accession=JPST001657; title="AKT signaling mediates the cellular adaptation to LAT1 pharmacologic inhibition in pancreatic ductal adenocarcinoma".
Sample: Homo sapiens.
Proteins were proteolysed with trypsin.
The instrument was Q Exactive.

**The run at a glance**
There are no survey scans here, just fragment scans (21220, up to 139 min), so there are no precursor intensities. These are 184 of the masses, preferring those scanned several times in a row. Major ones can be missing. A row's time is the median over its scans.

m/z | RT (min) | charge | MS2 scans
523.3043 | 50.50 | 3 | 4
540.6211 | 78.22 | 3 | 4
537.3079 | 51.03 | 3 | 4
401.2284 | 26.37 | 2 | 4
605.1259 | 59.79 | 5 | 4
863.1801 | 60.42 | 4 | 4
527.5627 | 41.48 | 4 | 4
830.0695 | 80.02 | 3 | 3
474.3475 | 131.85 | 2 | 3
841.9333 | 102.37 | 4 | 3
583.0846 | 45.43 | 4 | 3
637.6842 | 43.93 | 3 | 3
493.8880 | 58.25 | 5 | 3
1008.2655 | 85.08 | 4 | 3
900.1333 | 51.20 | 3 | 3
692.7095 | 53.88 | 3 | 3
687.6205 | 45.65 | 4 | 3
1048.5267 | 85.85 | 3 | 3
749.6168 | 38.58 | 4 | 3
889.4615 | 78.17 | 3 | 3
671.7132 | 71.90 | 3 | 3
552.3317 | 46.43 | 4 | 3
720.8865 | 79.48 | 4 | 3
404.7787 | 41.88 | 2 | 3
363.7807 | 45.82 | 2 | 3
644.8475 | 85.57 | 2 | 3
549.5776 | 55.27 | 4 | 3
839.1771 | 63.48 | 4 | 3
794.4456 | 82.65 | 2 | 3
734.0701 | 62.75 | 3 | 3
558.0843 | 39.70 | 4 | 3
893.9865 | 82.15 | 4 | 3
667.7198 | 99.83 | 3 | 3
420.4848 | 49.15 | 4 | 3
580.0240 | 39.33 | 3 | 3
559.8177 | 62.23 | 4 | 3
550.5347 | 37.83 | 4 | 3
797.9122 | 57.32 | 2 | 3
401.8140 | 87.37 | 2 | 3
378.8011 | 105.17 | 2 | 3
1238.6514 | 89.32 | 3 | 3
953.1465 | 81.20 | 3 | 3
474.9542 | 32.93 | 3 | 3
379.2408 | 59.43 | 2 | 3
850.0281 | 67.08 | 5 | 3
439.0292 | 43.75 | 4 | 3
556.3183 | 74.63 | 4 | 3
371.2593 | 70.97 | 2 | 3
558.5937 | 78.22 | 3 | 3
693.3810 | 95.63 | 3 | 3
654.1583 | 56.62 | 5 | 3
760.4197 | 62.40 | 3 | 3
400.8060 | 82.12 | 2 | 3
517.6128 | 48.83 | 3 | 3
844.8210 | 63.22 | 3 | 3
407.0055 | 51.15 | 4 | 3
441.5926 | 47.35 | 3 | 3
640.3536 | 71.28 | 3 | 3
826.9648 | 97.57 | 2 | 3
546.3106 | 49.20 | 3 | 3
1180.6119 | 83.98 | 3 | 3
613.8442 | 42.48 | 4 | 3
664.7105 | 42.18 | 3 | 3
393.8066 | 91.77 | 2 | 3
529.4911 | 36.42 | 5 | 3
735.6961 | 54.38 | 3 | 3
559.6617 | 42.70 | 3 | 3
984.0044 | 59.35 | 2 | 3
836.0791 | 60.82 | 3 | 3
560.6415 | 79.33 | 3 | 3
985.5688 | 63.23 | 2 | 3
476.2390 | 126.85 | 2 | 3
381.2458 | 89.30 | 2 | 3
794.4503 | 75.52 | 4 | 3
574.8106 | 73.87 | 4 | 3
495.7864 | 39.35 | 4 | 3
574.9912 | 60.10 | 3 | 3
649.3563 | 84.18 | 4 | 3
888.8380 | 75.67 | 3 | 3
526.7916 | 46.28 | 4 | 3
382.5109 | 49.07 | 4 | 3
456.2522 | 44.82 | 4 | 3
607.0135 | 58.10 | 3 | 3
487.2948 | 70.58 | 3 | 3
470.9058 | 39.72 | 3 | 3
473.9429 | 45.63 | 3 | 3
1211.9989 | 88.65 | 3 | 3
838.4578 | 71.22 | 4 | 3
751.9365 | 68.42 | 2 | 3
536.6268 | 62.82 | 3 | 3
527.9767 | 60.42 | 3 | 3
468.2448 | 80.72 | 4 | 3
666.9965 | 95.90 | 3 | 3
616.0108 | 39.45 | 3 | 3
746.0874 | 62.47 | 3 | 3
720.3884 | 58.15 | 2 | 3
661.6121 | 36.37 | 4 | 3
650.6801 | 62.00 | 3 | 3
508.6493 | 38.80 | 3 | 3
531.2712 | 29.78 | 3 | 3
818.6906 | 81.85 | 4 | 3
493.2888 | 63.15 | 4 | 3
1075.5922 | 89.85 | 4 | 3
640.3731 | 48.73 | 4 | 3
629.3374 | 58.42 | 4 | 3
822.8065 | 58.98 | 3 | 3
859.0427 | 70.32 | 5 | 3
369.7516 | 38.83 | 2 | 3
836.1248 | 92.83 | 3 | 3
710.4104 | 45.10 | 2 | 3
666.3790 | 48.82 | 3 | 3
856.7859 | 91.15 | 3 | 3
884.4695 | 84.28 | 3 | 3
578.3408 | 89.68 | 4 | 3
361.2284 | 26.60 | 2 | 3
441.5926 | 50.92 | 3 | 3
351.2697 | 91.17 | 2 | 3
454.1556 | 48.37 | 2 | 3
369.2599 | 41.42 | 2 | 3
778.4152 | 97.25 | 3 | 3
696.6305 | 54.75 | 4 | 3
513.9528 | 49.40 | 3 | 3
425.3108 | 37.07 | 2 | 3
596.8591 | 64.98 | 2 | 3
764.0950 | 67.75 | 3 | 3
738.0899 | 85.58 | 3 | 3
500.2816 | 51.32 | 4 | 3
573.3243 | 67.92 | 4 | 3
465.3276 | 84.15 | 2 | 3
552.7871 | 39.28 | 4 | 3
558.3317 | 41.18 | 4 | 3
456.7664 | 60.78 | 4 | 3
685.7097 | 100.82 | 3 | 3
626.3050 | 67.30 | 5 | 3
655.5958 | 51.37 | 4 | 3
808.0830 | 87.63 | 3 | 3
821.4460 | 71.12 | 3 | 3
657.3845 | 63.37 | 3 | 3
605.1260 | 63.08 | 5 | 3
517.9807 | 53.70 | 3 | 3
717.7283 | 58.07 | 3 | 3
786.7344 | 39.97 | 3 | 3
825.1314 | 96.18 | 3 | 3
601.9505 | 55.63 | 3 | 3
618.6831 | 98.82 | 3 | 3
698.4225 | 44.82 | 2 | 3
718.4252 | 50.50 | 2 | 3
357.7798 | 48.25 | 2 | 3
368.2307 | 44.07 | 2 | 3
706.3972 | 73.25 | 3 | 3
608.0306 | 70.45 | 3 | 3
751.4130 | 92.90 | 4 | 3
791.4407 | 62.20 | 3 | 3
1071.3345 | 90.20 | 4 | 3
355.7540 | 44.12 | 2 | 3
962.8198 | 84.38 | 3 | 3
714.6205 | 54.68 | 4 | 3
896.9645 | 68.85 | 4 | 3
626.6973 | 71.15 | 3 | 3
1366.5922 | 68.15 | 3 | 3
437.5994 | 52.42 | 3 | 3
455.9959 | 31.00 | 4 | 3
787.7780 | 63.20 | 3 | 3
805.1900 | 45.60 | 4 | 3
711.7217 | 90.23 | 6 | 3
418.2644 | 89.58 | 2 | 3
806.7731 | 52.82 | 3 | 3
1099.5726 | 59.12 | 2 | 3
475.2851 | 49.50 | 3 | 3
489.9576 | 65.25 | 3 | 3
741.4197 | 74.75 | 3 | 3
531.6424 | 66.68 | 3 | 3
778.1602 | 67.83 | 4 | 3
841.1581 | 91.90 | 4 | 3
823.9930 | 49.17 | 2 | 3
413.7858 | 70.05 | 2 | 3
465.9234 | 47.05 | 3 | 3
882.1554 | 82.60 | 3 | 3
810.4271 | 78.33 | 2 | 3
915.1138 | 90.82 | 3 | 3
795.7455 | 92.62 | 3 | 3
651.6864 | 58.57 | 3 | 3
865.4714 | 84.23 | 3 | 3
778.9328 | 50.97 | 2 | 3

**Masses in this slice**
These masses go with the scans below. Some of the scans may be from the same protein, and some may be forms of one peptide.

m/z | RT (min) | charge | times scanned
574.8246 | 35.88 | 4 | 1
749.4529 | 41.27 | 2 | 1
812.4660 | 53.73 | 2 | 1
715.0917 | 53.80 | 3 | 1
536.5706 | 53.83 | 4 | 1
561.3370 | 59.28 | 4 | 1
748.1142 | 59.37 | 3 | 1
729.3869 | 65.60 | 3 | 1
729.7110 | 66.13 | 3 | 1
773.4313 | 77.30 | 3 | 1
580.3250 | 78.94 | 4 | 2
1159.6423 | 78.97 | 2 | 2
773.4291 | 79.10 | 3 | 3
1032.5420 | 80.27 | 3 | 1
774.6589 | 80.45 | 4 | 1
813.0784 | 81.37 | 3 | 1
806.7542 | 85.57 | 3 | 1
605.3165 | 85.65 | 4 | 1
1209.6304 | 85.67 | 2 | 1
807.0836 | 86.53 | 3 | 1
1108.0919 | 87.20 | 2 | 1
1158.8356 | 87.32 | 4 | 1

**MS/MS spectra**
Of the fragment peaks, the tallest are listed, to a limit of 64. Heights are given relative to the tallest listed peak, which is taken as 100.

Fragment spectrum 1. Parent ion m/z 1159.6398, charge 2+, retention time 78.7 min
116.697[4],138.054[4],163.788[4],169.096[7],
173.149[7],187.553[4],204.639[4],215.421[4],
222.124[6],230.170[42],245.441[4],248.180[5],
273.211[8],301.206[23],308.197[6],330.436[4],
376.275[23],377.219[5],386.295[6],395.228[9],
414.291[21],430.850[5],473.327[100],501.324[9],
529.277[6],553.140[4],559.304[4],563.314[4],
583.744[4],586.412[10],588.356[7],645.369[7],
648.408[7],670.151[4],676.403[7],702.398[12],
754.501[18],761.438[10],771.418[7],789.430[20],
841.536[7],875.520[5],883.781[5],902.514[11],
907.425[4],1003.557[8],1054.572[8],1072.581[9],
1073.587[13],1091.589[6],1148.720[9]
Marked peaks:
m/z 169.096: int. PA
m/z 230.170: whole tag
m/z 273.211: a1
m/z 301.206: b1
m/z 308.197: int. PPL
m/z 376.275: y1
m/z 386.295: a2
m/z 395.228: int. PPLS
m/z 414.291: b2
m/z 473.327: y2
m/z 501.324: b3
m/z 563.314: int. PPLSPA
m/z 586.412: y3
m/z 588.356: b4
m/z 702.398: b6
m/z 754.501: y5
m/z 761.438: a7
m/z 771.418: b7-H2O
m/z 789.430: b7
m/z 841.536: y6
m/z 902.514: b8
m/z 1003.557: b9
m/z 1072.581: b10-H3PO4
m/z 1148.720: y9
Ranked matches:
1. (tmt)-ALSSGGSITS(ph)PPLSPALPK(tmt) (good, 95%)
From: GRB10-interacting GYF protein 2 (GIGYF2, Q6Y7W6)

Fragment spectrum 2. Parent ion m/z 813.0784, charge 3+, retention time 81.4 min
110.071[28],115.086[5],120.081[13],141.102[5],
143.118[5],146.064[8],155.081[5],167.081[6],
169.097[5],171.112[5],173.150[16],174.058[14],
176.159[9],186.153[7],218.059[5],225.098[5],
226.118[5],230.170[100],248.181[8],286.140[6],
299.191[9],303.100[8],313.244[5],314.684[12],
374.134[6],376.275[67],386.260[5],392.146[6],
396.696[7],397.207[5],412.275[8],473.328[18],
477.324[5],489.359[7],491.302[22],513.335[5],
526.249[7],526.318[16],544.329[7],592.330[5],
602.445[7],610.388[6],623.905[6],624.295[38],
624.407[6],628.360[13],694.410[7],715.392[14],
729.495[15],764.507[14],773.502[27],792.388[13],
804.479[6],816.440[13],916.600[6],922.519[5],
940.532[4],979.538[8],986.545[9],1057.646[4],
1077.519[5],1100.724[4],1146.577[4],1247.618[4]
Marked peaks:
m/z 110.071: H immonium
m/z 230.170: whole tag
m/z 286.140: int. LDG
m/z 314.684: y3++
m/z 376.275: y1
m/z 397.207: int. PALD
m/z 412.275: b2-H3PO4
m/z 491.302: y2
m/z 526.318: b3-H3PO4
m/z 624.295: b3
m/z 628.360: y3
m/z 694.410: b5-H3PO4
m/z 715.392: y4
m/z 792.388: b5
m/z 816.440: y5
m/z 922.519: b7-H3PO4
m/z 979.538: b8-H3PO4
m/z 986.545: y7
m/z 1077.519: b8
m/z 1146.577: y8
m/z 1247.618: y9
Ranked matches:
1. (tmt)-S(ph)LNPALDGLTC(cam)GLTSHDK(tmt) (firm, 99%)
From: WD repeat-containing protein 47 (WDR47, O94967)

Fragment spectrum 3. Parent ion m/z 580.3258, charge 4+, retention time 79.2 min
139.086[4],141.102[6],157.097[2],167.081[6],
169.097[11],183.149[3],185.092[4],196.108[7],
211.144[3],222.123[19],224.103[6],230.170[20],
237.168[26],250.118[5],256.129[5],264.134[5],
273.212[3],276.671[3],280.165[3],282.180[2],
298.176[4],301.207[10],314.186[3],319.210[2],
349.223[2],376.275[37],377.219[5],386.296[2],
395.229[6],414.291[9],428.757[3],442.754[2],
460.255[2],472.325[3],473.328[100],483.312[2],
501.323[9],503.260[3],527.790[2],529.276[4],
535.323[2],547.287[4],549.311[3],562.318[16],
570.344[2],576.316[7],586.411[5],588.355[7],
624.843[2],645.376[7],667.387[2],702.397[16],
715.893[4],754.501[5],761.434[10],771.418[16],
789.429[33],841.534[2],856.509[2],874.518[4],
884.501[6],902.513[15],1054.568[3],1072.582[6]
The same neutral mass as scan 1, in a different charge state. The peaks in common include that scan's b6, b7, b8, y1, y2, y3, y5 and y6.
Marked peaks:
m/z 141.102: int. PA-CO
m/z 157.097: int. SP-CO
m/z 167.081: int. SP-H2O
m/z 169.097: int. PA
m/z 183.149: int. PL-CO
m/z 185.092: int. SP
m/z 211.144: int. PL
m/z 230.170: whole tag
m/z 237.168: y2++
m/z 256.129: int. SPA
m/z 273.212: a1
m/z 280.165: int. PLS-H2O
m/z 282.180: int. PAL
m/z 298.176: int. PLS
m/z 301.207: b1
m/z 376.275: y1
m/z 386.296: a2
m/z 395.229: int. PPLS
m/z 414.291: b2
m/z 473.328: y2
m/z 483.312: b3-H2O
m/z 501.323: b3
m/z 570.344: b4-H2O
m/z 586.411: y3
m/z 588.355: b4
m/z 645.376: b5
m/z 702.397: b6
m/z 754.501: y5
m/z 761.434: a7
m/z 771.418: b7-H2O
m/z 789.429: b7
m/z 841.534: y6
m/z 874.518: a8
m/z 884.501: b8-H2O
m/z 902.513: b8
m/z 1072.582: b10-H3PO4
Ranked matches:
1. (tmt)-ALSSGGSITS(ph)PPLSPALPK(tmt) (good, 85%)
2. (tmt)-ALSSGGSIT(ph)SPPLSPALPK(tmt) (speculative, 5%)
3. (tmt)-ALSSGGSITSPPLS(ph)PALPK(tmt) (speculative, 5%)
The site of the modification is ambiguous.
From: GRB10-interacting GYF protein 2 (GIGYF2, Q6Y7W6)

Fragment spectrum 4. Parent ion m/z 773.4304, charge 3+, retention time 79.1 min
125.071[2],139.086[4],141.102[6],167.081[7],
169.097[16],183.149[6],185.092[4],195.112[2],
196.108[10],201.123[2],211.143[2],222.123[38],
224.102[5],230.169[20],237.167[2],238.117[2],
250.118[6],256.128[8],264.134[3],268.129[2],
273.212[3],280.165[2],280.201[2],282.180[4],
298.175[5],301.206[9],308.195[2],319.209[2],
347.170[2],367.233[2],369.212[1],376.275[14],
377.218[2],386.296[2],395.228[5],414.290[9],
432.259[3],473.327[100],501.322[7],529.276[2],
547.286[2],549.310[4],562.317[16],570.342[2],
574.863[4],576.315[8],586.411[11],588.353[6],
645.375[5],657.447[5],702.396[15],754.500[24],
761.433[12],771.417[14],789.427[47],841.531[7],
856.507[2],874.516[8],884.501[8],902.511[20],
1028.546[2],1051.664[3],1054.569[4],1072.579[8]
The same neutral mass as scan 1, at another charge and at about the same time. Shared peaks include scan 1's b6, b7, b8, y1, y2, y3, y5 and y6.
Marked peaks:
m/z 141.102: int. PA-CO
m/z 167.081: int. SP-H2O
m/z 169.097: int. PA
m/z 183.149: int. PL-CO
m/z 185.092: int. SP
m/z 195.112: int. PP
m/z 201.123: int. LS
m/z 211.143: int. PL
m/z 230.169: whole tag
m/z 237.167: y2++
m/z 238.117: int. SPA-H2O
m/z 256.128: int. SPA
m/z 273.212: a1
m/z 280.165: int. PLS-H2O
m/z 282.180: int. PAL
m/z 298.175: int. PLS
m/z 301.206: b1
m/z 308.195: int. PPL
m/z 369.212: int. LSPA
m/z 376.275: y1
m/z 386.296: a2
m/z 395.228: int. PPLS
m/z 414.290: b2
m/z 473.327: y2
m/z 501.322: b3
m/z 570.342: b4-H2O
m/z 574.863: y9++
m/z 586.411: y3
m/z 588.353: b4
m/z 645.375: b5
m/z 657.447: y4
m/z 702.396: b6
m/z 754.500: y5
m/z 761.433: a7
m/z 771.417: b7-H2O
m/z 789.427: b7
m/z 841.531: y6
m/z 874.516: a8
m/z 884.501: b8-H2O
m/z 902.511: b8
m/z 1051.664: y8
m/z 1072.579: b10-H3PO4
Ranked matches:
1. (tmt)-ALSSGGSITS(ph)PPLSPALPK(tmt) (good, 85%)
2. (tmt)-ALSSGGSIT(ph)SPPLSPALPK(tmt) (speculative, 10%)
The site of the modification is ambiguous.
From: GRB10-interacting GYF protein 2 (GIGYF2, Q6Y7W6)

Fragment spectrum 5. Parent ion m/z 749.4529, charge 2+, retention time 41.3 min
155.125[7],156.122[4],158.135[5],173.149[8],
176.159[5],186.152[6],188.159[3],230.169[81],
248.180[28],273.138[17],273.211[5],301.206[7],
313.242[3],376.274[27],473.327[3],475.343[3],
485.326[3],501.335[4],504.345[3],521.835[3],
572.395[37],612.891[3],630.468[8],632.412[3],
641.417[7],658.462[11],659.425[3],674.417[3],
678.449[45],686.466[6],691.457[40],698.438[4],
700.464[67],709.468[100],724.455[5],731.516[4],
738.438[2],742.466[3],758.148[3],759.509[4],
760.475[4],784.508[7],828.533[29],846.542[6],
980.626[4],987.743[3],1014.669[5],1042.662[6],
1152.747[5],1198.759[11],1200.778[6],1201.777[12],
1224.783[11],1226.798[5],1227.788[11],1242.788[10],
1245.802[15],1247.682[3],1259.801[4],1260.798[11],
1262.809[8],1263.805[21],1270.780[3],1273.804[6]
Marked peaks:
m/z 230.169: whole tag
m/z 273.211: a1
m/z 301.206: b1
m/z 376.274: y1
m/z 475.343: y2
m/z 572.395: y3
m/z 630.468: a2
m/z 641.417: y4-H3PO4
m/z 658.462: b2
m/z 700.464: precursor-H3PO4++
m/z 731.516: a3
m/z 742.466: y5-H3PO4
m/z 759.509: b3
m/z 828.533: b4-H3PO4
Ranked matches:
1. (tmt)-AK(tmt)TS(ph)PVK(tmt) (good, 95%)
From: SPATS2-like protein (SPATS2L, Q9NUQ6)

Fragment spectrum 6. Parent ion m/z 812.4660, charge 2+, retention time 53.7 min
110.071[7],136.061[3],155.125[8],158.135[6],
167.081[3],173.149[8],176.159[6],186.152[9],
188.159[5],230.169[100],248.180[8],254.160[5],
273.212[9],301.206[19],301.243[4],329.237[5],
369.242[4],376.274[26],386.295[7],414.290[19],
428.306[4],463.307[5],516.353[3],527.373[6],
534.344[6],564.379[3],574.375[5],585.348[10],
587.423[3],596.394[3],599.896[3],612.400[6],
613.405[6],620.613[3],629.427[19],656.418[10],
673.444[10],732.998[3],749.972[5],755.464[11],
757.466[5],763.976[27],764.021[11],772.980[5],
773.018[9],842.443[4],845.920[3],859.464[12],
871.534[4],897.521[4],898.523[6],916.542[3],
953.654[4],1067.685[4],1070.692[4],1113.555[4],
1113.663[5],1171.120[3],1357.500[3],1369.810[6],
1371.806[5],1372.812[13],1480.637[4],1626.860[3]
Marked peaks:
m/z 230.169: whole tag
m/z 273.212: a1
m/z 301.206: b1
m/z 376.274: y1
m/z 386.295: a2
m/z 414.290: b2
m/z 527.373: b3
m/z 612.400: y3-NH3
m/z 629.427: y3
m/z 656.418: b4
m/z 757.466: b5
m/z 897.521: b7-H3PO4
Ranked matches:
1. (tmt)-ALLETAS(ph)PRK(tmt) (firm, 98%)
From: Centromere protein T (CENPT, Q96BT3)

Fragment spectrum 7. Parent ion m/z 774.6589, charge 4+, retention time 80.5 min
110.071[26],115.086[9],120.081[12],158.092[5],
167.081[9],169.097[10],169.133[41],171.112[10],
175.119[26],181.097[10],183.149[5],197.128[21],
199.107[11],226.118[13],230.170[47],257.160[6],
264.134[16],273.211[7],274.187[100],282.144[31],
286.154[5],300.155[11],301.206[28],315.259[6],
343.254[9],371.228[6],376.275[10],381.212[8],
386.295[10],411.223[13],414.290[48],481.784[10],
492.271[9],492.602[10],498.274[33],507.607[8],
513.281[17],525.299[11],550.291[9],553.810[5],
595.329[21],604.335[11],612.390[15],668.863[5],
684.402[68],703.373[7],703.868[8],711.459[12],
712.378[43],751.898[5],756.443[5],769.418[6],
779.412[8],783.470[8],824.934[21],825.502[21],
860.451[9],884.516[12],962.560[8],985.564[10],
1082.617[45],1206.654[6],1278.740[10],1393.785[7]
Marked peaks:
m/z 110.071: H immonium
m/z 120.081: F immonium
m/z 158.092: y1-NH3
m/z 169.097: int. AP
m/z 169.133: int. PV-CO
m/z 171.112: int. PT-CO
m/z 175.119: y1
m/z 181.097: int. PT-H2O
m/z 197.128: int. PV
m/z 199.107: int. PT
m/z 226.118: int. PQ
m/z 230.170: whole tag
m/z 257.160: y2-NH3
m/z 273.211: a1
m/z 274.187: y2
m/z 282.144: int. PTT-H2O
m/z 300.155: int. PTT
m/z 301.206: b1
m/z 386.295: a2
m/z 411.223: int. PVVD
m/z 414.290: b2
m/z 481.784: b7++
m/z 525.299: b8++
m/z 553.810: b9++
m/z 595.329: b10-H3PO4++
m/z 612.390: b4
m/z 668.863: b11-H3PO4++
m/z 684.402: y6
m/z 711.459: b5
m/z 712.378: b12-H3PO4++
m/z 783.470: y7
m/z 824.934: b14-H3PO4++
m/z 825.502: b6
m/z 860.451: b15-H3PO4++
m/z 884.516: y8
m/z 962.560: b7
m/z 985.564: y9
m/z 1082.617: y10
m/z 1278.740: y12
Ranked matches:
1. (tmt)-AIPTVNHSGT(ph)FSPQAPVPTTVPVVDVR (tentative, 60%)
2. (tmt)-AIPTVNHSGTFS(ph)PQAPVPTTVPVVDVR (speculative, 35%)
The site of the modification is ambiguous.
From: Serine/threonine-protein kinase N2 (PKN2, Q16513)

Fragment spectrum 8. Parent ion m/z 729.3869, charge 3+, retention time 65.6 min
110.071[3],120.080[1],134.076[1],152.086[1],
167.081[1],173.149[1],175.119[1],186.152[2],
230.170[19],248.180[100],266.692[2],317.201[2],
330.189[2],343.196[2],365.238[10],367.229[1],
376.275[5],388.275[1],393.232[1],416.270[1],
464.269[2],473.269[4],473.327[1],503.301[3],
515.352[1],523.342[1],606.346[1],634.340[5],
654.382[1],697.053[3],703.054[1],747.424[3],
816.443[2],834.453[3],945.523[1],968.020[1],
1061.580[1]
Marked peaks:
m/z 230.170: whole tag
m/z 266.692: y2++
m/z 317.201: b1
m/z 367.229: y4++
m/z 376.275: y1
m/z 388.275: a2
m/z 416.270: b2
m/z 503.301: b3
m/z 515.352: y2-NH3
m/z 606.346: a4
m/z 634.340: b4
m/z 747.424: b5
m/z 816.443: b6-H2O
m/z 834.453: b6
m/z 1061.580: b8
Ranked matches:
1. (tmt)-SVSMLSLNT(ph)PNSNRK(tmt) (good, 90%)
2. (tmt)-SVSMLSLNTPNS(ph)NRK(tmt) (speculative, 10%)
The site of the modification is ambiguous.
From: Protein ECT2 (ECT2, Q9H8V3)

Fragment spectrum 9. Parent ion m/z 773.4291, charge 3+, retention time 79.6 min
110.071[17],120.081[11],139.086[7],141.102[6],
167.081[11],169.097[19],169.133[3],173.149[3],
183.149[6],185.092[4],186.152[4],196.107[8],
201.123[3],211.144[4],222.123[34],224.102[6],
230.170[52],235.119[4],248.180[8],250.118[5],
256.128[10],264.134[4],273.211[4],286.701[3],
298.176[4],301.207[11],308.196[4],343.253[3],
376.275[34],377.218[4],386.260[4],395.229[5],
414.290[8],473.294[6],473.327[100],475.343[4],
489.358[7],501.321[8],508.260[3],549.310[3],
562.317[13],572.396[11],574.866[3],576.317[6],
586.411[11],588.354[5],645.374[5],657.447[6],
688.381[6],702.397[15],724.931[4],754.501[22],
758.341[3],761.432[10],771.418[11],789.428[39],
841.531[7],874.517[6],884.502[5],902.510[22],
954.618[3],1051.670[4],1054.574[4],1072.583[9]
Same neutral mass as scan 1, at another charge. Shared peaks include scan 1's b6, b7, b8, y1, y2, y3, y5 and y6.
Marked peaks:
m/z 141.102: int. PA-CO
m/z 167.081: int. SP-H2O
m/z 169.097: int. PA
m/z 183.149: int. PL-CO
m/z 185.092: int. SP
m/z 201.123: int. LS
m/z 211.144: int. PL
m/z 230.170: whole tag
m/z 256.128: int. SPA
m/z 273.211: a1
m/z 298.176: int. PLS
m/z 301.207: b1
m/z 308.196: int. PPL
m/z 376.275: y1
m/z 395.229: int. PPLS
m/z 414.290: b2
m/z 473.327: y2
m/z 501.321: b3
m/z 574.866: y9++
m/z 586.411: y3
m/z 588.354: b4
m/z 645.374: b5
m/z 657.447: y4
m/z 702.397: b6
m/z 754.501: y5
m/z 761.432: a7
m/z 771.418: b7-H2O
m/z 789.428: b7
m/z 841.531: y6
m/z 874.517: a8
m/z 884.502: b8-H2O
m/z 902.510: b8
m/z 954.618: y7
m/z 1051.670: y8
m/z 1072.583: b10-H3PO4
Ranked matches:
1. (tmt)-ALSSGGSITS(ph)PPLSPALPK(tmt) (good, 85%)
2. (tmt)-ALSSGGSIT(ph)SPPLSPALPK(tmt) (speculative, 10%)
The site of the modification is ambiguous.
From: GRB10-interacting GYF protein 2 (GIGYF2, Q6Y7W6)

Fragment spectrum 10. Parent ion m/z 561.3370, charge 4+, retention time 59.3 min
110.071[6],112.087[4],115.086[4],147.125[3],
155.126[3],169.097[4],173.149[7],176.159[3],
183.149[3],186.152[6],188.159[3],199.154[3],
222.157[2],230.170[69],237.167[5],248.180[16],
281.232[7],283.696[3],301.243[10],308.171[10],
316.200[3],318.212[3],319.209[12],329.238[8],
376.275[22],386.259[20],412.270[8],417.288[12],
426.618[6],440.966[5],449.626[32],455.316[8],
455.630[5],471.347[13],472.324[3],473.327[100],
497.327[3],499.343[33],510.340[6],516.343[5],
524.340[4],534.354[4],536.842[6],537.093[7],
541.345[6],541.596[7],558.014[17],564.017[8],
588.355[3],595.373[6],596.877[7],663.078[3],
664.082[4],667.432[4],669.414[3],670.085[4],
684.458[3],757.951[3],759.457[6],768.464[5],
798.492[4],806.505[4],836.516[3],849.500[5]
Marked peaks:
m/z 112.087: R-NH3 immonium
m/z 169.097: int. PA
m/z 230.170: whole tag
m/z 237.167: y2++
m/z 301.243: a1
m/z 329.238: b1
m/z 376.275: y1
m/z 386.259: b2
m/z 412.270: b6++
m/z 426.618: b8+++
m/z 455.316: y2-H2O
m/z 471.347: a3
m/z 473.327: y2
m/z 499.343: b3
m/z 536.842: precursor-H3PO4++++
m/z 537.093: precursor-H3PO4++++ isotope
m/z 588.355: y3
m/z 667.432: b5
m/z 798.492: y5
m/z 806.505: b6-NH3
m/z 836.516: b12-H3PO4++
Ranked matches:
1. (tmt)-VGLPARPK(tmt)S(ph)PLDPK(tmt) (firm, 99%)
From: ZZ-type zinc finger-containing protein 3 (ZZZ3, Q8IYH5)

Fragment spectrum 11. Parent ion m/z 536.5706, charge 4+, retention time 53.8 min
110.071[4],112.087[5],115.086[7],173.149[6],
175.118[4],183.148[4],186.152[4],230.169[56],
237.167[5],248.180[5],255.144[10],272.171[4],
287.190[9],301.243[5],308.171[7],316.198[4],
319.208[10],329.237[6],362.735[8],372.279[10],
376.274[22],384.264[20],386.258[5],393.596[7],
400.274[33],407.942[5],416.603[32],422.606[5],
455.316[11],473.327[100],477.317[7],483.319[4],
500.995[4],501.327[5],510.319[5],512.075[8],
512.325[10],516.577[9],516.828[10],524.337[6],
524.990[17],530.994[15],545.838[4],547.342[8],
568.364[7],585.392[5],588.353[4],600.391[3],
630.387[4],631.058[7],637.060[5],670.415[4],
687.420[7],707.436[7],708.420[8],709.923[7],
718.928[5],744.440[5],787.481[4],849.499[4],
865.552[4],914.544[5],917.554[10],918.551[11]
Relative to scan 10, the neutral mass is about 99.07 Da lighter. Recurring here: that scan's y1, y2, y2++ and y3. Moved by the same mass, divided by the ion's charge: scan 10's b2 to 287.190 (b1 here), b3 to 400.274 (b2 here), b5 to 568.364 (b4 here), b6++ to 362.735 (b5++ here), b8+++ to 393.596 (b7+++ here).
Marked peaks:
m/z 112.087: R-NH3 immonium
m/z 230.169: whole tag
m/z 237.167: y2++
m/z 287.190: b1
m/z 362.735: b5++
m/z 372.279: a2
m/z 376.274: y1
m/z 393.596: b7+++
m/z 400.274: b2
m/z 455.316: y2-H2O
m/z 473.327: y2
m/z 512.075: precursor-H3PO4++++
m/z 512.325: precursor-H3PO4++++ isotope
m/z 568.364: b4
m/z 588.353: y3
m/z 707.436: b5-NH3
Ranked matches:
1. (tmt)-GLPARPK(tmt)S(ph)PLDPK(tmt) (firm, 99%)
From: ZZ-type zinc finger-containing protein 3 (ZZZ3, Q8IYH5)

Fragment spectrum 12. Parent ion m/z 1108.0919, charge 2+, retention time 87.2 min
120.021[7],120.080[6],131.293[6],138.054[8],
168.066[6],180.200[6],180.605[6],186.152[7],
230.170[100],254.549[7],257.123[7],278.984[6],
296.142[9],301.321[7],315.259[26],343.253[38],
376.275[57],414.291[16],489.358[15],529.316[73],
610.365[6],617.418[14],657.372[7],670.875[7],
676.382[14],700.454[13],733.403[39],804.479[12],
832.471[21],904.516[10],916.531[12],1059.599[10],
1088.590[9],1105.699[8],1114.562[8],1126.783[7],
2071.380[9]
Marked peaks:
m/z 120.080: F immonium
m/z 230.170: whole tag
m/z 257.123: int. AGQ
m/z 315.259: a1
m/z 343.253: b1
m/z 376.275: y1
m/z 414.291: b2
m/z 489.358: y2
m/z 529.316: b3
m/z 617.418: y3
m/z 676.382: b4
m/z 700.454: y4-H3PO4
m/z 733.403: b5
m/z 804.479: a6
m/z 832.471: b6
m/z 916.531: y6-H3PO4
m/z 1088.590: b9
Ranked matches:
1. (tmt)-LADFGVAGQLTDT(ph)QIK(tmt) (good, 95%)
From: Isoform A of Serine/threonine-protein kinase 24 (STK24, Q9Y6E0-2) (or a close relative)

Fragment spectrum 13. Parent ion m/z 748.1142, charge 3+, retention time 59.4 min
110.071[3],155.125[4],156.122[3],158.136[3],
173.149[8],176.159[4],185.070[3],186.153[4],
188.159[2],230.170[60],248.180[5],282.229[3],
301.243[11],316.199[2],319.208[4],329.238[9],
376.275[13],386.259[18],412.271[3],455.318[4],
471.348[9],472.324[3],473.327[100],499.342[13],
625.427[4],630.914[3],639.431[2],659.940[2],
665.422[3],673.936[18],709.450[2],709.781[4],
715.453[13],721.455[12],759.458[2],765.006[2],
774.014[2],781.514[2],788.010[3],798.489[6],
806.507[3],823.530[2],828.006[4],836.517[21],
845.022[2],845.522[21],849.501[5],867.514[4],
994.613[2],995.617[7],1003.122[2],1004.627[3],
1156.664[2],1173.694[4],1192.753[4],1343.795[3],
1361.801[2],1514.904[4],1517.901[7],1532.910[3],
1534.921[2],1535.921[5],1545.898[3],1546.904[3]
The same neutral mass as scan 10, in a different charge state and at about the same time. The peaks in common include scan 10's b1, b2, b3, b6++, y1, y2 and y5.
Marked peaks:
m/z 230.170: whole tag
m/z 301.243: a1
m/z 329.238: b1
m/z 376.275: y1
m/z 386.259: b2
m/z 412.271: b6++
m/z 455.318: y2-H2O
m/z 471.348: a3
m/z 473.327: y2
m/z 499.342: b3
m/z 630.914: b8-NH3++
m/z 639.431: b8++
m/z 673.936: b9-H3PO4++
m/z 715.453: precursor-H3PO4+++
m/z 798.489: y5
m/z 806.507: b6-NH3
m/z 823.530: b6
m/z 836.517: b12-H3PO4++
m/z 867.514: y6-H3PO4
Ranked matches:
1. (tmt)-VGLPARPK(tmt)S(ph)PLDPK(tmt) (firm, 99%)
From: ZZ-type zinc finger-containing protein 3 (ZZZ3, Q8IYH5)

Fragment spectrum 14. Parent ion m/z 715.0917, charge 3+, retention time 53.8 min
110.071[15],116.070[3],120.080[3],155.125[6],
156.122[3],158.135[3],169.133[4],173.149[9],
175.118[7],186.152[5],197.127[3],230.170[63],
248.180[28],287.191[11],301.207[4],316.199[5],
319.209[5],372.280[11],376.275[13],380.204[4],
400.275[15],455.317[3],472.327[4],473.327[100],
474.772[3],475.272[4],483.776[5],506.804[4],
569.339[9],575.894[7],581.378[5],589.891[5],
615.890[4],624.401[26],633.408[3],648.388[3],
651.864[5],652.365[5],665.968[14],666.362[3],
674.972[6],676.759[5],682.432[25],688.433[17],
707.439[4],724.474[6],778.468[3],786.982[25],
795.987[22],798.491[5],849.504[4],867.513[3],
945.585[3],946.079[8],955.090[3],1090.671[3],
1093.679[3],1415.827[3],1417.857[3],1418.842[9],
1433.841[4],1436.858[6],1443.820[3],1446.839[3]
Same neutral mass as scan 11, at another charge and at about the same time. Shared peaks include scan 11's b1, b2, y1 and y2.
Marked peaks:
m/z 230.170: whole tag
m/z 287.191: b1
m/z 372.280: a2
m/z 376.275: y1
m/z 400.275: b2
m/z 455.317: y2-H2O
m/z 473.327: y2
m/z 581.378: b7-NH3++
m/z 589.891: b7++
m/z 624.401: b8-H3PO4++
m/z 682.432: precursor-H3PO4+++
m/z 707.439: b5-NH3
m/z 786.982: b11-H3PO4++
m/z 798.491: y5
m/z 867.513: y6-H3PO4
Ranked matches:
1. (tmt)-GLPARPK(tmt)S(ph)PLDPK(tmt) (firm, 99%)
From: ZZ-type zinc finger-containing protein 3 (ZZZ3, Q8IYH5)

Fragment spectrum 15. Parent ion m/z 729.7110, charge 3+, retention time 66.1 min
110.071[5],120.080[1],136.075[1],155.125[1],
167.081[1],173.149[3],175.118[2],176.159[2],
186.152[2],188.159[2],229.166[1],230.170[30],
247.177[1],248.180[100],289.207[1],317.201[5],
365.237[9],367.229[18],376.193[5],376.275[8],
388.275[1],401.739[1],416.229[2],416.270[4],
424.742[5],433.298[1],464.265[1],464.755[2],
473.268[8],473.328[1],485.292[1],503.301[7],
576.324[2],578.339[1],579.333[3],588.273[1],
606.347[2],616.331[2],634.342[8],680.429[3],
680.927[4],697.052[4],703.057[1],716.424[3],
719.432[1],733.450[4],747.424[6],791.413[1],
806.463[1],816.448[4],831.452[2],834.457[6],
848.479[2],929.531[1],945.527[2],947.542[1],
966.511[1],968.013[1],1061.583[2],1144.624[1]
Against scan 8, the neutral mass is about 0.97 Da heavier. Shared peaks include that scan's b2, b3, b4, b5, b6, b8, y1 and y4++.
Marked peaks:
m/z 230.170: whole tag
m/z 289.207: a1
m/z 317.201: b1
m/z 367.229: y4++
m/z 376.275: y1
m/z 388.275: a2
m/z 416.229: y5-NH3++
m/z 416.270: b2
m/z 424.742: y5++
m/z 464.265: y6-H2O++
m/z 464.755: y6-NH3++
m/z 473.268: y6++
m/z 485.292: b3-H2O
m/z 503.301: b3
m/z 606.347: a4
m/z 616.331: b4-H2O
m/z 634.342: b4
m/z 697.052: precursor-H3PO4+++
m/z 716.424: y4-NH3
m/z 719.432: a5
m/z 733.450: y4
m/z 747.424: b5
m/z 806.463: a6
m/z 816.448: b6-H2O
m/z 831.452: y5-NH3
m/z 834.457: b6
m/z 848.479: y5
m/z 929.531: b7-H2O
m/z 945.527: y6
m/z 947.542: b7
m/z 1061.583: b8
m/z 1144.624: b9-H3PO4
Ranked matches:
1. (tmt)-SVSMLSLNT(ph)PN(deam)SNRK(tmt) (good, 90%)
From: Protein ECT2 (ECT2, Q9H8V3)

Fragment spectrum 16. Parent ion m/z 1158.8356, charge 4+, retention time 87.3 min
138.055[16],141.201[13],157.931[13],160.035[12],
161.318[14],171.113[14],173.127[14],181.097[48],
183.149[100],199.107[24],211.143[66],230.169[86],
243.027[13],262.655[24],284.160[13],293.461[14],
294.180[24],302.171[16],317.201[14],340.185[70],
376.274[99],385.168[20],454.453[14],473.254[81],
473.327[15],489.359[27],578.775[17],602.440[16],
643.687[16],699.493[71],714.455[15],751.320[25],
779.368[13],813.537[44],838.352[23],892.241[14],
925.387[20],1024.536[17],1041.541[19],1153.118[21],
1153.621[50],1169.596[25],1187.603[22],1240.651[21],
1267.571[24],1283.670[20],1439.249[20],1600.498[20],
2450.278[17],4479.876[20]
Marked peaks:
m/z 230.169: whole tag
m/z 284.160: int. SLT-H2O
m/z 302.171: int. SLT
m/z 317.201: b1
m/z 340.185: int. PIE
m/z 376.274: y1
m/z 473.254: b3-H3PO4
m/z 489.359: y2
m/z 602.440: y3
m/z 699.493: y4
m/z 751.320: b5-H2O
m/z 813.537: y5
m/z 838.352: b6-H2O
m/z 925.387: b7-H2O
m/z 1153.118: y19++
m/z 1153.621: y19++ isotope
m/z 1187.603: b10-H3PO4
m/z 1267.571: b10-H2O
m/z 1283.670: y22++
m/z 1439.249: y25++
Ranked matches:
1. (tmt)-SSS(ph)PTSSLTQPIEMPTLSSSPTEERPTVGPGQQDNPLLK(tmt) (fair, 70%)
2. (tmt)-SS(ph)SPTSSLTQPIEMPTLSSSPTEERPTVGPGQQDNPLLK(tmt) (speculative, 20%)
The site of the modification is ambiguous.
From: Lysine-specific demethylase 3B (KDM3B, Q7LBC6)

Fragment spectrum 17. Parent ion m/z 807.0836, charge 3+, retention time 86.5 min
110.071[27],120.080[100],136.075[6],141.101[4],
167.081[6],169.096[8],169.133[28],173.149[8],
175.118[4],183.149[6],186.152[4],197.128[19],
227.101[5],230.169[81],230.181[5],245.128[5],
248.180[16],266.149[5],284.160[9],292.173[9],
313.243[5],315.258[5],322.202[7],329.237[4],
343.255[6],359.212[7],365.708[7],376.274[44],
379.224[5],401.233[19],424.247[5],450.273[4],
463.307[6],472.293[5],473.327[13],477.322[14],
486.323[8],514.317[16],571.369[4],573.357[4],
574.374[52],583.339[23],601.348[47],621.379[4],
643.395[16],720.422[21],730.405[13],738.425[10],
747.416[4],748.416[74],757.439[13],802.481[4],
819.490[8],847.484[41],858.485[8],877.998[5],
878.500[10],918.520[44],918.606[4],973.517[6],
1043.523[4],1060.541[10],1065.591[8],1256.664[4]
Marked peaks:
m/z 120.080: F immonium
m/z 169.133: int. PV-CO
m/z 197.128: int. PV
m/z 230.169: whole tag
m/z 245.128: int. FP
m/z 266.149: int. PVS-H2O
m/z 284.160: int. PVS
m/z 322.202: y4-H3PO4++
m/z 376.274: y1
m/z 379.224: y5-H3PO4++
m/z 401.233: b2
m/z 477.322: y2
m/z 486.323: a3
m/z 514.317: b3
m/z 573.357: a4
m/z 574.374: y3
m/z 583.339: b4-H2O
m/z 601.348: b4
m/z 643.395: y4-H3PO4
m/z 720.422: a5
m/z 730.405: b5-H2O
m/z 748.416: b5
m/z 757.439: y5-H3PO4
m/z 819.490: a6
m/z 847.484: b6
m/z 858.485: y6-H3PO4
m/z 918.520: b7
m/z 1065.591: b8
Ranked matches:
1. (tmt)-GNISFVAFPVSNTNS(ph)PTK(tmt) with an M+1 precursor (firm, 98%)
From: Transcription factor Dp-2 (TFDP2, Q14188)

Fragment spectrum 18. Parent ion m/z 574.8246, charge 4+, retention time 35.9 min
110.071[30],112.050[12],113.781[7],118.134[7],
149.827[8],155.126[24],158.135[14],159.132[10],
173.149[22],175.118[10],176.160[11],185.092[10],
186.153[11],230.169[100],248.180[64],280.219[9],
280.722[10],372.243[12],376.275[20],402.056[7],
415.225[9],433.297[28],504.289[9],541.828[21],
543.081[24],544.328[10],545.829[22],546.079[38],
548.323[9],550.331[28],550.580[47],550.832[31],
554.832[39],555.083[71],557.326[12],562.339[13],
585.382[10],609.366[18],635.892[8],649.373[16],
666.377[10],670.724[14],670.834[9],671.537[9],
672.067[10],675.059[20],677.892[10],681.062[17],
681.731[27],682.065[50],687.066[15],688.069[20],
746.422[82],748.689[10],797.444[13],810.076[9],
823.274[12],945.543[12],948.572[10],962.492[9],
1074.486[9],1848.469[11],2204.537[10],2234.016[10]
Marked peaks:
m/z 110.071: H immonium
m/z 230.169: whole tag
m/z 372.243: b3-H3PO4++
m/z 376.275: y1
m/z 433.297: y2
m/z 544.328: y3-H2O
m/z 548.323: b6-H3PO4++
m/z 550.331: precursor-H3PO4++++
m/z 550.580: precursor-H3PO4++++ isotope
m/z 550.832: precursor-H3PO4++++ 2nd isotope
m/z 562.339: y3
m/z 609.366: y7++
m/z 649.373: y4
m/z 677.892: y8++
m/z 746.422: y5
Ranked matches:
1. (tmt)-K(tmt)SS(ph)THNK(tmt)PSEGK(tmt) (fair, 65%)
2. (tmt)-K(tmt)S(ph)STHNK(tmt)PSEGK(tmt) (speculative, 30%)
The site of the modification is ambiguous.
From: SPATS2-like protein (SPATS2L, Q9NUQ6)

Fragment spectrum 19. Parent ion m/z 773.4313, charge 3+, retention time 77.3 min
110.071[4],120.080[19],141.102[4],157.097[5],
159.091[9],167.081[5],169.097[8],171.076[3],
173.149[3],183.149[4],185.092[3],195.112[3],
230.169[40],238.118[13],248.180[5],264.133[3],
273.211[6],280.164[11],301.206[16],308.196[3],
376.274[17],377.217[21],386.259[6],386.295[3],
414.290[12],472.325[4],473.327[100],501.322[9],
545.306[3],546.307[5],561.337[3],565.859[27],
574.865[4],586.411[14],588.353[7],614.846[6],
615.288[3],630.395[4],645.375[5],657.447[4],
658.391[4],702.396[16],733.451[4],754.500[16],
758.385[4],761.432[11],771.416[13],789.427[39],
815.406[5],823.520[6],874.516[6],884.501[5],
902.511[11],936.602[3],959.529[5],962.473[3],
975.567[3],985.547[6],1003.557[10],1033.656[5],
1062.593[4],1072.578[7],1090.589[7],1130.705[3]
The same neutral mass as scan 3, in a different charge state, but 2 min earlier. A modification may sit on another residue here, which would move the fragments between the two sites. Recurring here: that scan's b5, b6, b7, b8, y1, y2, y3 and y5.
Marked peaks:
m/z 141.102: int. PA-CO
m/z 157.097: int. SP-CO
m/z 167.081: int. SP-H2O
m/z 169.097: int. PA
m/z 185.092: int. SP
m/z 195.112: int. PP
m/z 230.169: whole tag
m/z 273.211: a1
m/z 301.206: b1
m/z 308.196: int. PPL
m/z 376.274: y1
m/z 386.295: a2
m/z 414.290: b2
m/z 473.327: y2
m/z 501.322: b3
m/z 565.859: y9-H3PO4++
m/z 586.411: y3
m/z 588.353: b4
m/z 614.846: y9++
m/z 645.375: b5
m/z 657.447: y4
m/z 702.396: b6
m/z 754.500: y5
m/z 761.432: a7
m/z 771.416: b7-H2O
m/z 789.427: b7
m/z 823.520: y6-H3PO4
m/z 874.516: a8
m/z 884.501: b8-H2O
m/z 902.511: b8
m/z 936.602: y7-H3PO4
m/z 975.567: a9
m/z 985.547: b9-H2O
m/z 1003.557: b9
m/z 1033.656: y8-H3PO4
m/z 1062.593: a10
m/z 1072.578: b10-H2O
m/z 1090.589: b10
m/z 1130.705: y9-H3PO4
Ranked matches:
1. (tmt)-ALSSGGSITSPPLS(ph)PALPK(tmt) (firm, 99%)
From: GRB10-interacting GYF protein 2 (GIGYF2, Q6Y7W6)

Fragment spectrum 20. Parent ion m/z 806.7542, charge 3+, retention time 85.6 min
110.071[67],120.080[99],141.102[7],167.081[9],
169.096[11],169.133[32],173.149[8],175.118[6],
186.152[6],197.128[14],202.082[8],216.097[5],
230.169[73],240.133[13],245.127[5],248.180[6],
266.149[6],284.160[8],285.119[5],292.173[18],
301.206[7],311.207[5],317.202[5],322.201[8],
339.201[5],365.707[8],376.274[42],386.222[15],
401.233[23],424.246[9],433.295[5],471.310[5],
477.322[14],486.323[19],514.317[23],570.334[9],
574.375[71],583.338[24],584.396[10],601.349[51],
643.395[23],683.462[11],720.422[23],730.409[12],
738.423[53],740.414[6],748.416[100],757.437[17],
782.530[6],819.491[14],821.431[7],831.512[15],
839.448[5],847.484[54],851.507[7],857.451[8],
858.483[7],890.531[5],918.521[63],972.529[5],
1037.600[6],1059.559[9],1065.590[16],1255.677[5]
Marked peaks:
m/z 120.080: F immonium
m/z 169.133: int. PV-CO
m/z 197.128: int. PV
m/z 202.082: int. SN
m/z 216.097: int. NT
m/z 230.169: whole tag
m/z 245.127: int. FP
m/z 266.149: int. PVS-H2O
m/z 284.160: int. PVS
m/z 322.201: y4-H3PO4++
m/z 376.274: y1
m/z 401.233: b2
m/z 477.322: y2
m/z 486.323: a3
m/z 514.317: b3
m/z 574.375: y3
m/z 583.338: b4-H2O
m/z 601.349: b4
m/z 643.395: y4-H3PO4
m/z 720.422: a5
m/z 730.409: b5-H2O
m/z 748.416: b5
m/z 757.437: y5-H3PO4
m/z 819.491: a6
m/z 847.484: b6
m/z 858.483: y6-H3PO4
m/z 890.531: a7
m/z 918.521: b7
m/z 972.529: y7-H3PO4
m/z 1037.600: a8
m/z 1059.559: y8-H3PO4
m/z 1065.590: b8
m/z 1255.677: y10-H3PO4
Ranked matches:
1. (tmt)-GNISFVAFPVSNTNS(ph)PTK(tmt) (firm, 99%)
From: Transcription factor Dp-2 (TFDP2, Q14188)

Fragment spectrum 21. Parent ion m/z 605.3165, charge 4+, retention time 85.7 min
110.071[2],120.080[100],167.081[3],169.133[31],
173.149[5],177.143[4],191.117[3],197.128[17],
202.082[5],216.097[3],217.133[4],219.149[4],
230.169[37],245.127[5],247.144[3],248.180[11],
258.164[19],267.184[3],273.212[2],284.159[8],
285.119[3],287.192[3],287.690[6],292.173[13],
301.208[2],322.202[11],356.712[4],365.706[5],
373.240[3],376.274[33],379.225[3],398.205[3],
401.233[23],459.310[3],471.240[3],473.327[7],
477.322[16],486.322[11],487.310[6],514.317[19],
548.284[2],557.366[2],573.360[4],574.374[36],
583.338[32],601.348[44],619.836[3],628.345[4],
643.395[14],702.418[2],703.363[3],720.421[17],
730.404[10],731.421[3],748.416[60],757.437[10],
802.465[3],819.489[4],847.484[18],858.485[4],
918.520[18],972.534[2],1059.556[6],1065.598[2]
Same neutral mass as scan 20, in a different charge state and at about the same time. The peaks in common include scan 20's b4, b5, b6, b7, b8, y1, y2 and y3.
Marked peaks:
m/z 120.080: F immonium
m/z 169.133: int. PV-CO
m/z 197.128: int. PV
m/z 202.082: int. SN
m/z 216.097: int. NT
m/z 217.133: int. FP-CO
m/z 219.149: int. FV-CO
m/z 230.169: whole tag
m/z 245.127: int. FP
m/z 247.144: int. FV
m/z 284.159: int. PVS
m/z 287.192: b1
m/z 287.690: y3++
m/z 322.202: y4-H3PO4++
m/z 373.240: a2
m/z 376.274: y1
m/z 379.225: y5-H3PO4++
m/z 398.205: int. PVSN
m/z 401.233: b2
m/z 459.310: y2-H2O
m/z 477.322: y2
m/z 486.322: a3
m/z 514.317: b3
m/z 574.374: y3
m/z 583.338: b4-H2O
m/z 601.348: b4
m/z 628.345: y10-H3PO4++
m/z 643.395: y4-H3PO4
m/z 720.421: a5
m/z 730.404: b5-H2O
m/z 748.416: b5
m/z 757.437: y5-H3PO4
m/z 819.489: a6
m/z 847.484: b6
m/z 858.485: y6-H3PO4
m/z 918.520: b7
m/z 972.534: y7-H3PO4
m/z 1059.556: y8-H3PO4
m/z 1065.598: b8
Ranked matches:
1. (tmt)-GNISFVAFPVSNTNS(ph)PTK(tmt) (firm, 99%)
From: Transcription factor Dp-2 (TFDP2, Q14188)

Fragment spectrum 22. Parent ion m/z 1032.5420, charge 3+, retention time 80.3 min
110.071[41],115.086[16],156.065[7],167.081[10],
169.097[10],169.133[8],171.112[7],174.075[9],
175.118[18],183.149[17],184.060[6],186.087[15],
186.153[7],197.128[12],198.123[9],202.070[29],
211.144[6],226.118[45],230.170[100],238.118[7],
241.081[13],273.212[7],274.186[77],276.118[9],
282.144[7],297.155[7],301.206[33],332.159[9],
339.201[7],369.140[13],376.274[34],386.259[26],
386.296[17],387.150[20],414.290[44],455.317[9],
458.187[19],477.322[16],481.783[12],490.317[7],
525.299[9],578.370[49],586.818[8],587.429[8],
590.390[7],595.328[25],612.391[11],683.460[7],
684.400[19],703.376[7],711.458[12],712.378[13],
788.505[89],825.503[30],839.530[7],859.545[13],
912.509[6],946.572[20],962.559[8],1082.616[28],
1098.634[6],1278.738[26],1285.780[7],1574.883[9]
Marked peaks:
m/z 110.071: H immonium
m/z 175.118: y1
m/z 230.170: whole tag
m/z 273.212: a1
m/z 274.186: y2
m/z 297.155: int. PQA
m/z 301.206: b1
m/z 332.159: int. FSP
m/z 386.296: a2
m/z 414.290: b2
m/z 481.783: b7++
m/z 525.299: b8++
m/z 595.328: b10-H3PO4++
m/z 612.391: b4
m/z 683.460: a5
m/z 684.400: y6
m/z 711.458: b5
m/z 712.378: b12-H3PO4++
m/z 825.503: b6
m/z 962.559: b7
m/z 1082.616: y10
m/z 1278.738: y12
m/z 1574.883: y15
Ranked matches:
1. (tmt)-AIPTVNHSGT(ph)FSPQAPVPTTVPVVDVR (fair, 65%)
2. (tmt)-AIPTVNHSGTFS(ph)PQAPVPTTVPVVDVR (speculative, 20%)
3. (tmt)-AIPTVNHS(ph)GTFSPQAPVPTTVPVVDVR (speculative, 15%)
The site of the modification is ambiguous.
From: Serine/threonine-protein kinase N2 (PKN2, Q16513)

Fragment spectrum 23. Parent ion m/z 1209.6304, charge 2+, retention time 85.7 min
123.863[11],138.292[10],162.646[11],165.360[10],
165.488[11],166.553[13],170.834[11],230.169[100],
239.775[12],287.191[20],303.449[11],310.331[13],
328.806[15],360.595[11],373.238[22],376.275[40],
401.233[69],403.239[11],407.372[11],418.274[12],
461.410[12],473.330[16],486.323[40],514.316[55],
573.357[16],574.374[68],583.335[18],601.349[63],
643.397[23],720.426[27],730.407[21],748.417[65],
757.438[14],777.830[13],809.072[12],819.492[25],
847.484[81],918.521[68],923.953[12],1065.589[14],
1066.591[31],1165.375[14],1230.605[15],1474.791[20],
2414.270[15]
The same neutral mass as scan 20, in a different charge state and at about the same time. Shared peaks include that scan's b3, b4, b5, b6, b7, b8, y1 and y3.
Marked peaks:
m/z 230.169: whole tag
m/z 287.191: b1
m/z 373.238: a2
m/z 376.275: y1
m/z 401.233: b2
m/z 486.323: a3
m/z 514.316: b3
m/z 573.357: a4
m/z 574.374: y3
m/z 583.335: b4-H2O
m/z 601.349: b4
m/z 643.397: y4-H3PO4
m/z 720.426: a5
m/z 730.407: b5-H2O
m/z 748.417: b5
m/z 757.438: y5-H3PO4
m/z 819.492: a6
m/z 847.484: b6
m/z 918.521: b7
m/z 1065.589: b8
Ranked matches:
1. (tmt)-GNISFVAFPVSNTNS(ph)PTK(tmt) (firm, 99%)
From: Transcription factor Dp-2 (TFDP2, Q14188)

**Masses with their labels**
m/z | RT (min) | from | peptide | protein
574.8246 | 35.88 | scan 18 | (tmt)-K(tmt)SS(ph)THNK(tmt)PSEGK(tmt) (site uncertain) | SPATS2L
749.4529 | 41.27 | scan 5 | (tmt)-AK(tmt)TS(ph)PVK(tmt) | SPATS2L
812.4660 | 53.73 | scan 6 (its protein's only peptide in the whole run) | (tmt)-ALLETAS(ph)PRK(tmt) | CENPT (rests on one peptide)
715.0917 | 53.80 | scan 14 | (tmt)-GLPARPK(tmt)S(ph)PLDPK(tmt) | ZZZ3
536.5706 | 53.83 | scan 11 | (tmt)-GLPARPK(tmt)S(ph)PLDPK(tmt) | ZZZ3
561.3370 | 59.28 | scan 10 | (tmt)-VGLPARPK(tmt)S(ph)PLDPK(tmt) | ZZZ3
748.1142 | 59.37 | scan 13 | (tmt)-VGLPARPK(tmt)S(ph)PLDPK(tmt) | ZZZ3
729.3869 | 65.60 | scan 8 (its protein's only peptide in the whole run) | (tmt)-SVSMLSLNT(ph)PNSNRK(tmt) (site uncertain) | ECT2 (rests on one peptide)
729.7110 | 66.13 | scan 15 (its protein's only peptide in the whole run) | (tmt)-SVSMLSLNT(ph)PN(deam)SNRK(tmt) | ECT2 (rests on one peptide)
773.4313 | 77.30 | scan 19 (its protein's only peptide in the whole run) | (tmt)-ALSSGGSITSPPLS(ph)PALPK(tmt) | GIGYF2 (rests on one peptide)
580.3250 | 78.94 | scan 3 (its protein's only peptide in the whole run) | (tmt)-ALSSGGSITS(ph)PPLSPALPK(tmt) (site uncertain) | GIGYF2 (rests on one peptide)
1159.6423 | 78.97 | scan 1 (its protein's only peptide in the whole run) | (tmt)-ALSSGGSITS(ph)PPLSPALPK(tmt) | GIGYF2 (rests on one peptide)
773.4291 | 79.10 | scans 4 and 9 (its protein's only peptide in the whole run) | (tmt)-ALSSGGSITS(ph)PPLSPALPK(tmt) (site uncertain) | GIGYF2 (rests on one peptide)
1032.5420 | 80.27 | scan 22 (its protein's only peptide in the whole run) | (tmt)-AIPTVNHSGT(ph)FSPQAPVPTTVPVVDVR (site uncertain) | PKN2 (rests on one peptide)
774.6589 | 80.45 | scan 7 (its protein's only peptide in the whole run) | (tmt)-AIPTVNHSGT(ph)FSPQAPVPTTVPVVDVR (site uncertain) | PKN2 (rests on one peptide)
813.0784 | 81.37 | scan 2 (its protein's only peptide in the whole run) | (tmt)-S(ph)LNPALDGLTC(cam)GLTSHDK(tmt) | WDR47 (rests on one peptide)
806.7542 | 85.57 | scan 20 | (tmt)-GNISFVAFPVSNTNS(ph)PTK(tmt) | TFDP2
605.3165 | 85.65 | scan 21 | (tmt)-GNISFVAFPVSNTNS(ph)PTK(tmt) | TFDP2
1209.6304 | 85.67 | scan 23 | (tmt)-GNISFVAFPVSNTNS(ph)PTK(tmt) | TFDP2
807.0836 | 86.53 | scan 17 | (tmt)-GNISFVAFPVSNTNS(ph)PTK(tmt) with an M+1 precursor | TFDP2
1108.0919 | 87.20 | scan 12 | (tmt)-LADFGVAGQLTDT(ph)QIK(tmt) | STK24 (or a close relative)
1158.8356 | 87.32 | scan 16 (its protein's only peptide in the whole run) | (tmt)-SSS(ph)PTSSLTQPIEMPTLSSSPTEERPTVGPGQQDNPLLK(tmt) (site uncertain) | KDM3B (rests on one peptide)

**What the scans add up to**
- Scans 5 and 18: 2 peptides of SPATS2-like protein (SPATS2L, Q9NUQ6). These scans cover residues 192-198 and 390-401 of its 558 residues.
- Scans 10, 11, 13 and 14: 2 peptides of ZZ-type zinc finger-containing protein 3 (ZZZ3, Q8IYH5). These scans cover residues 598-611 of its 903 residues.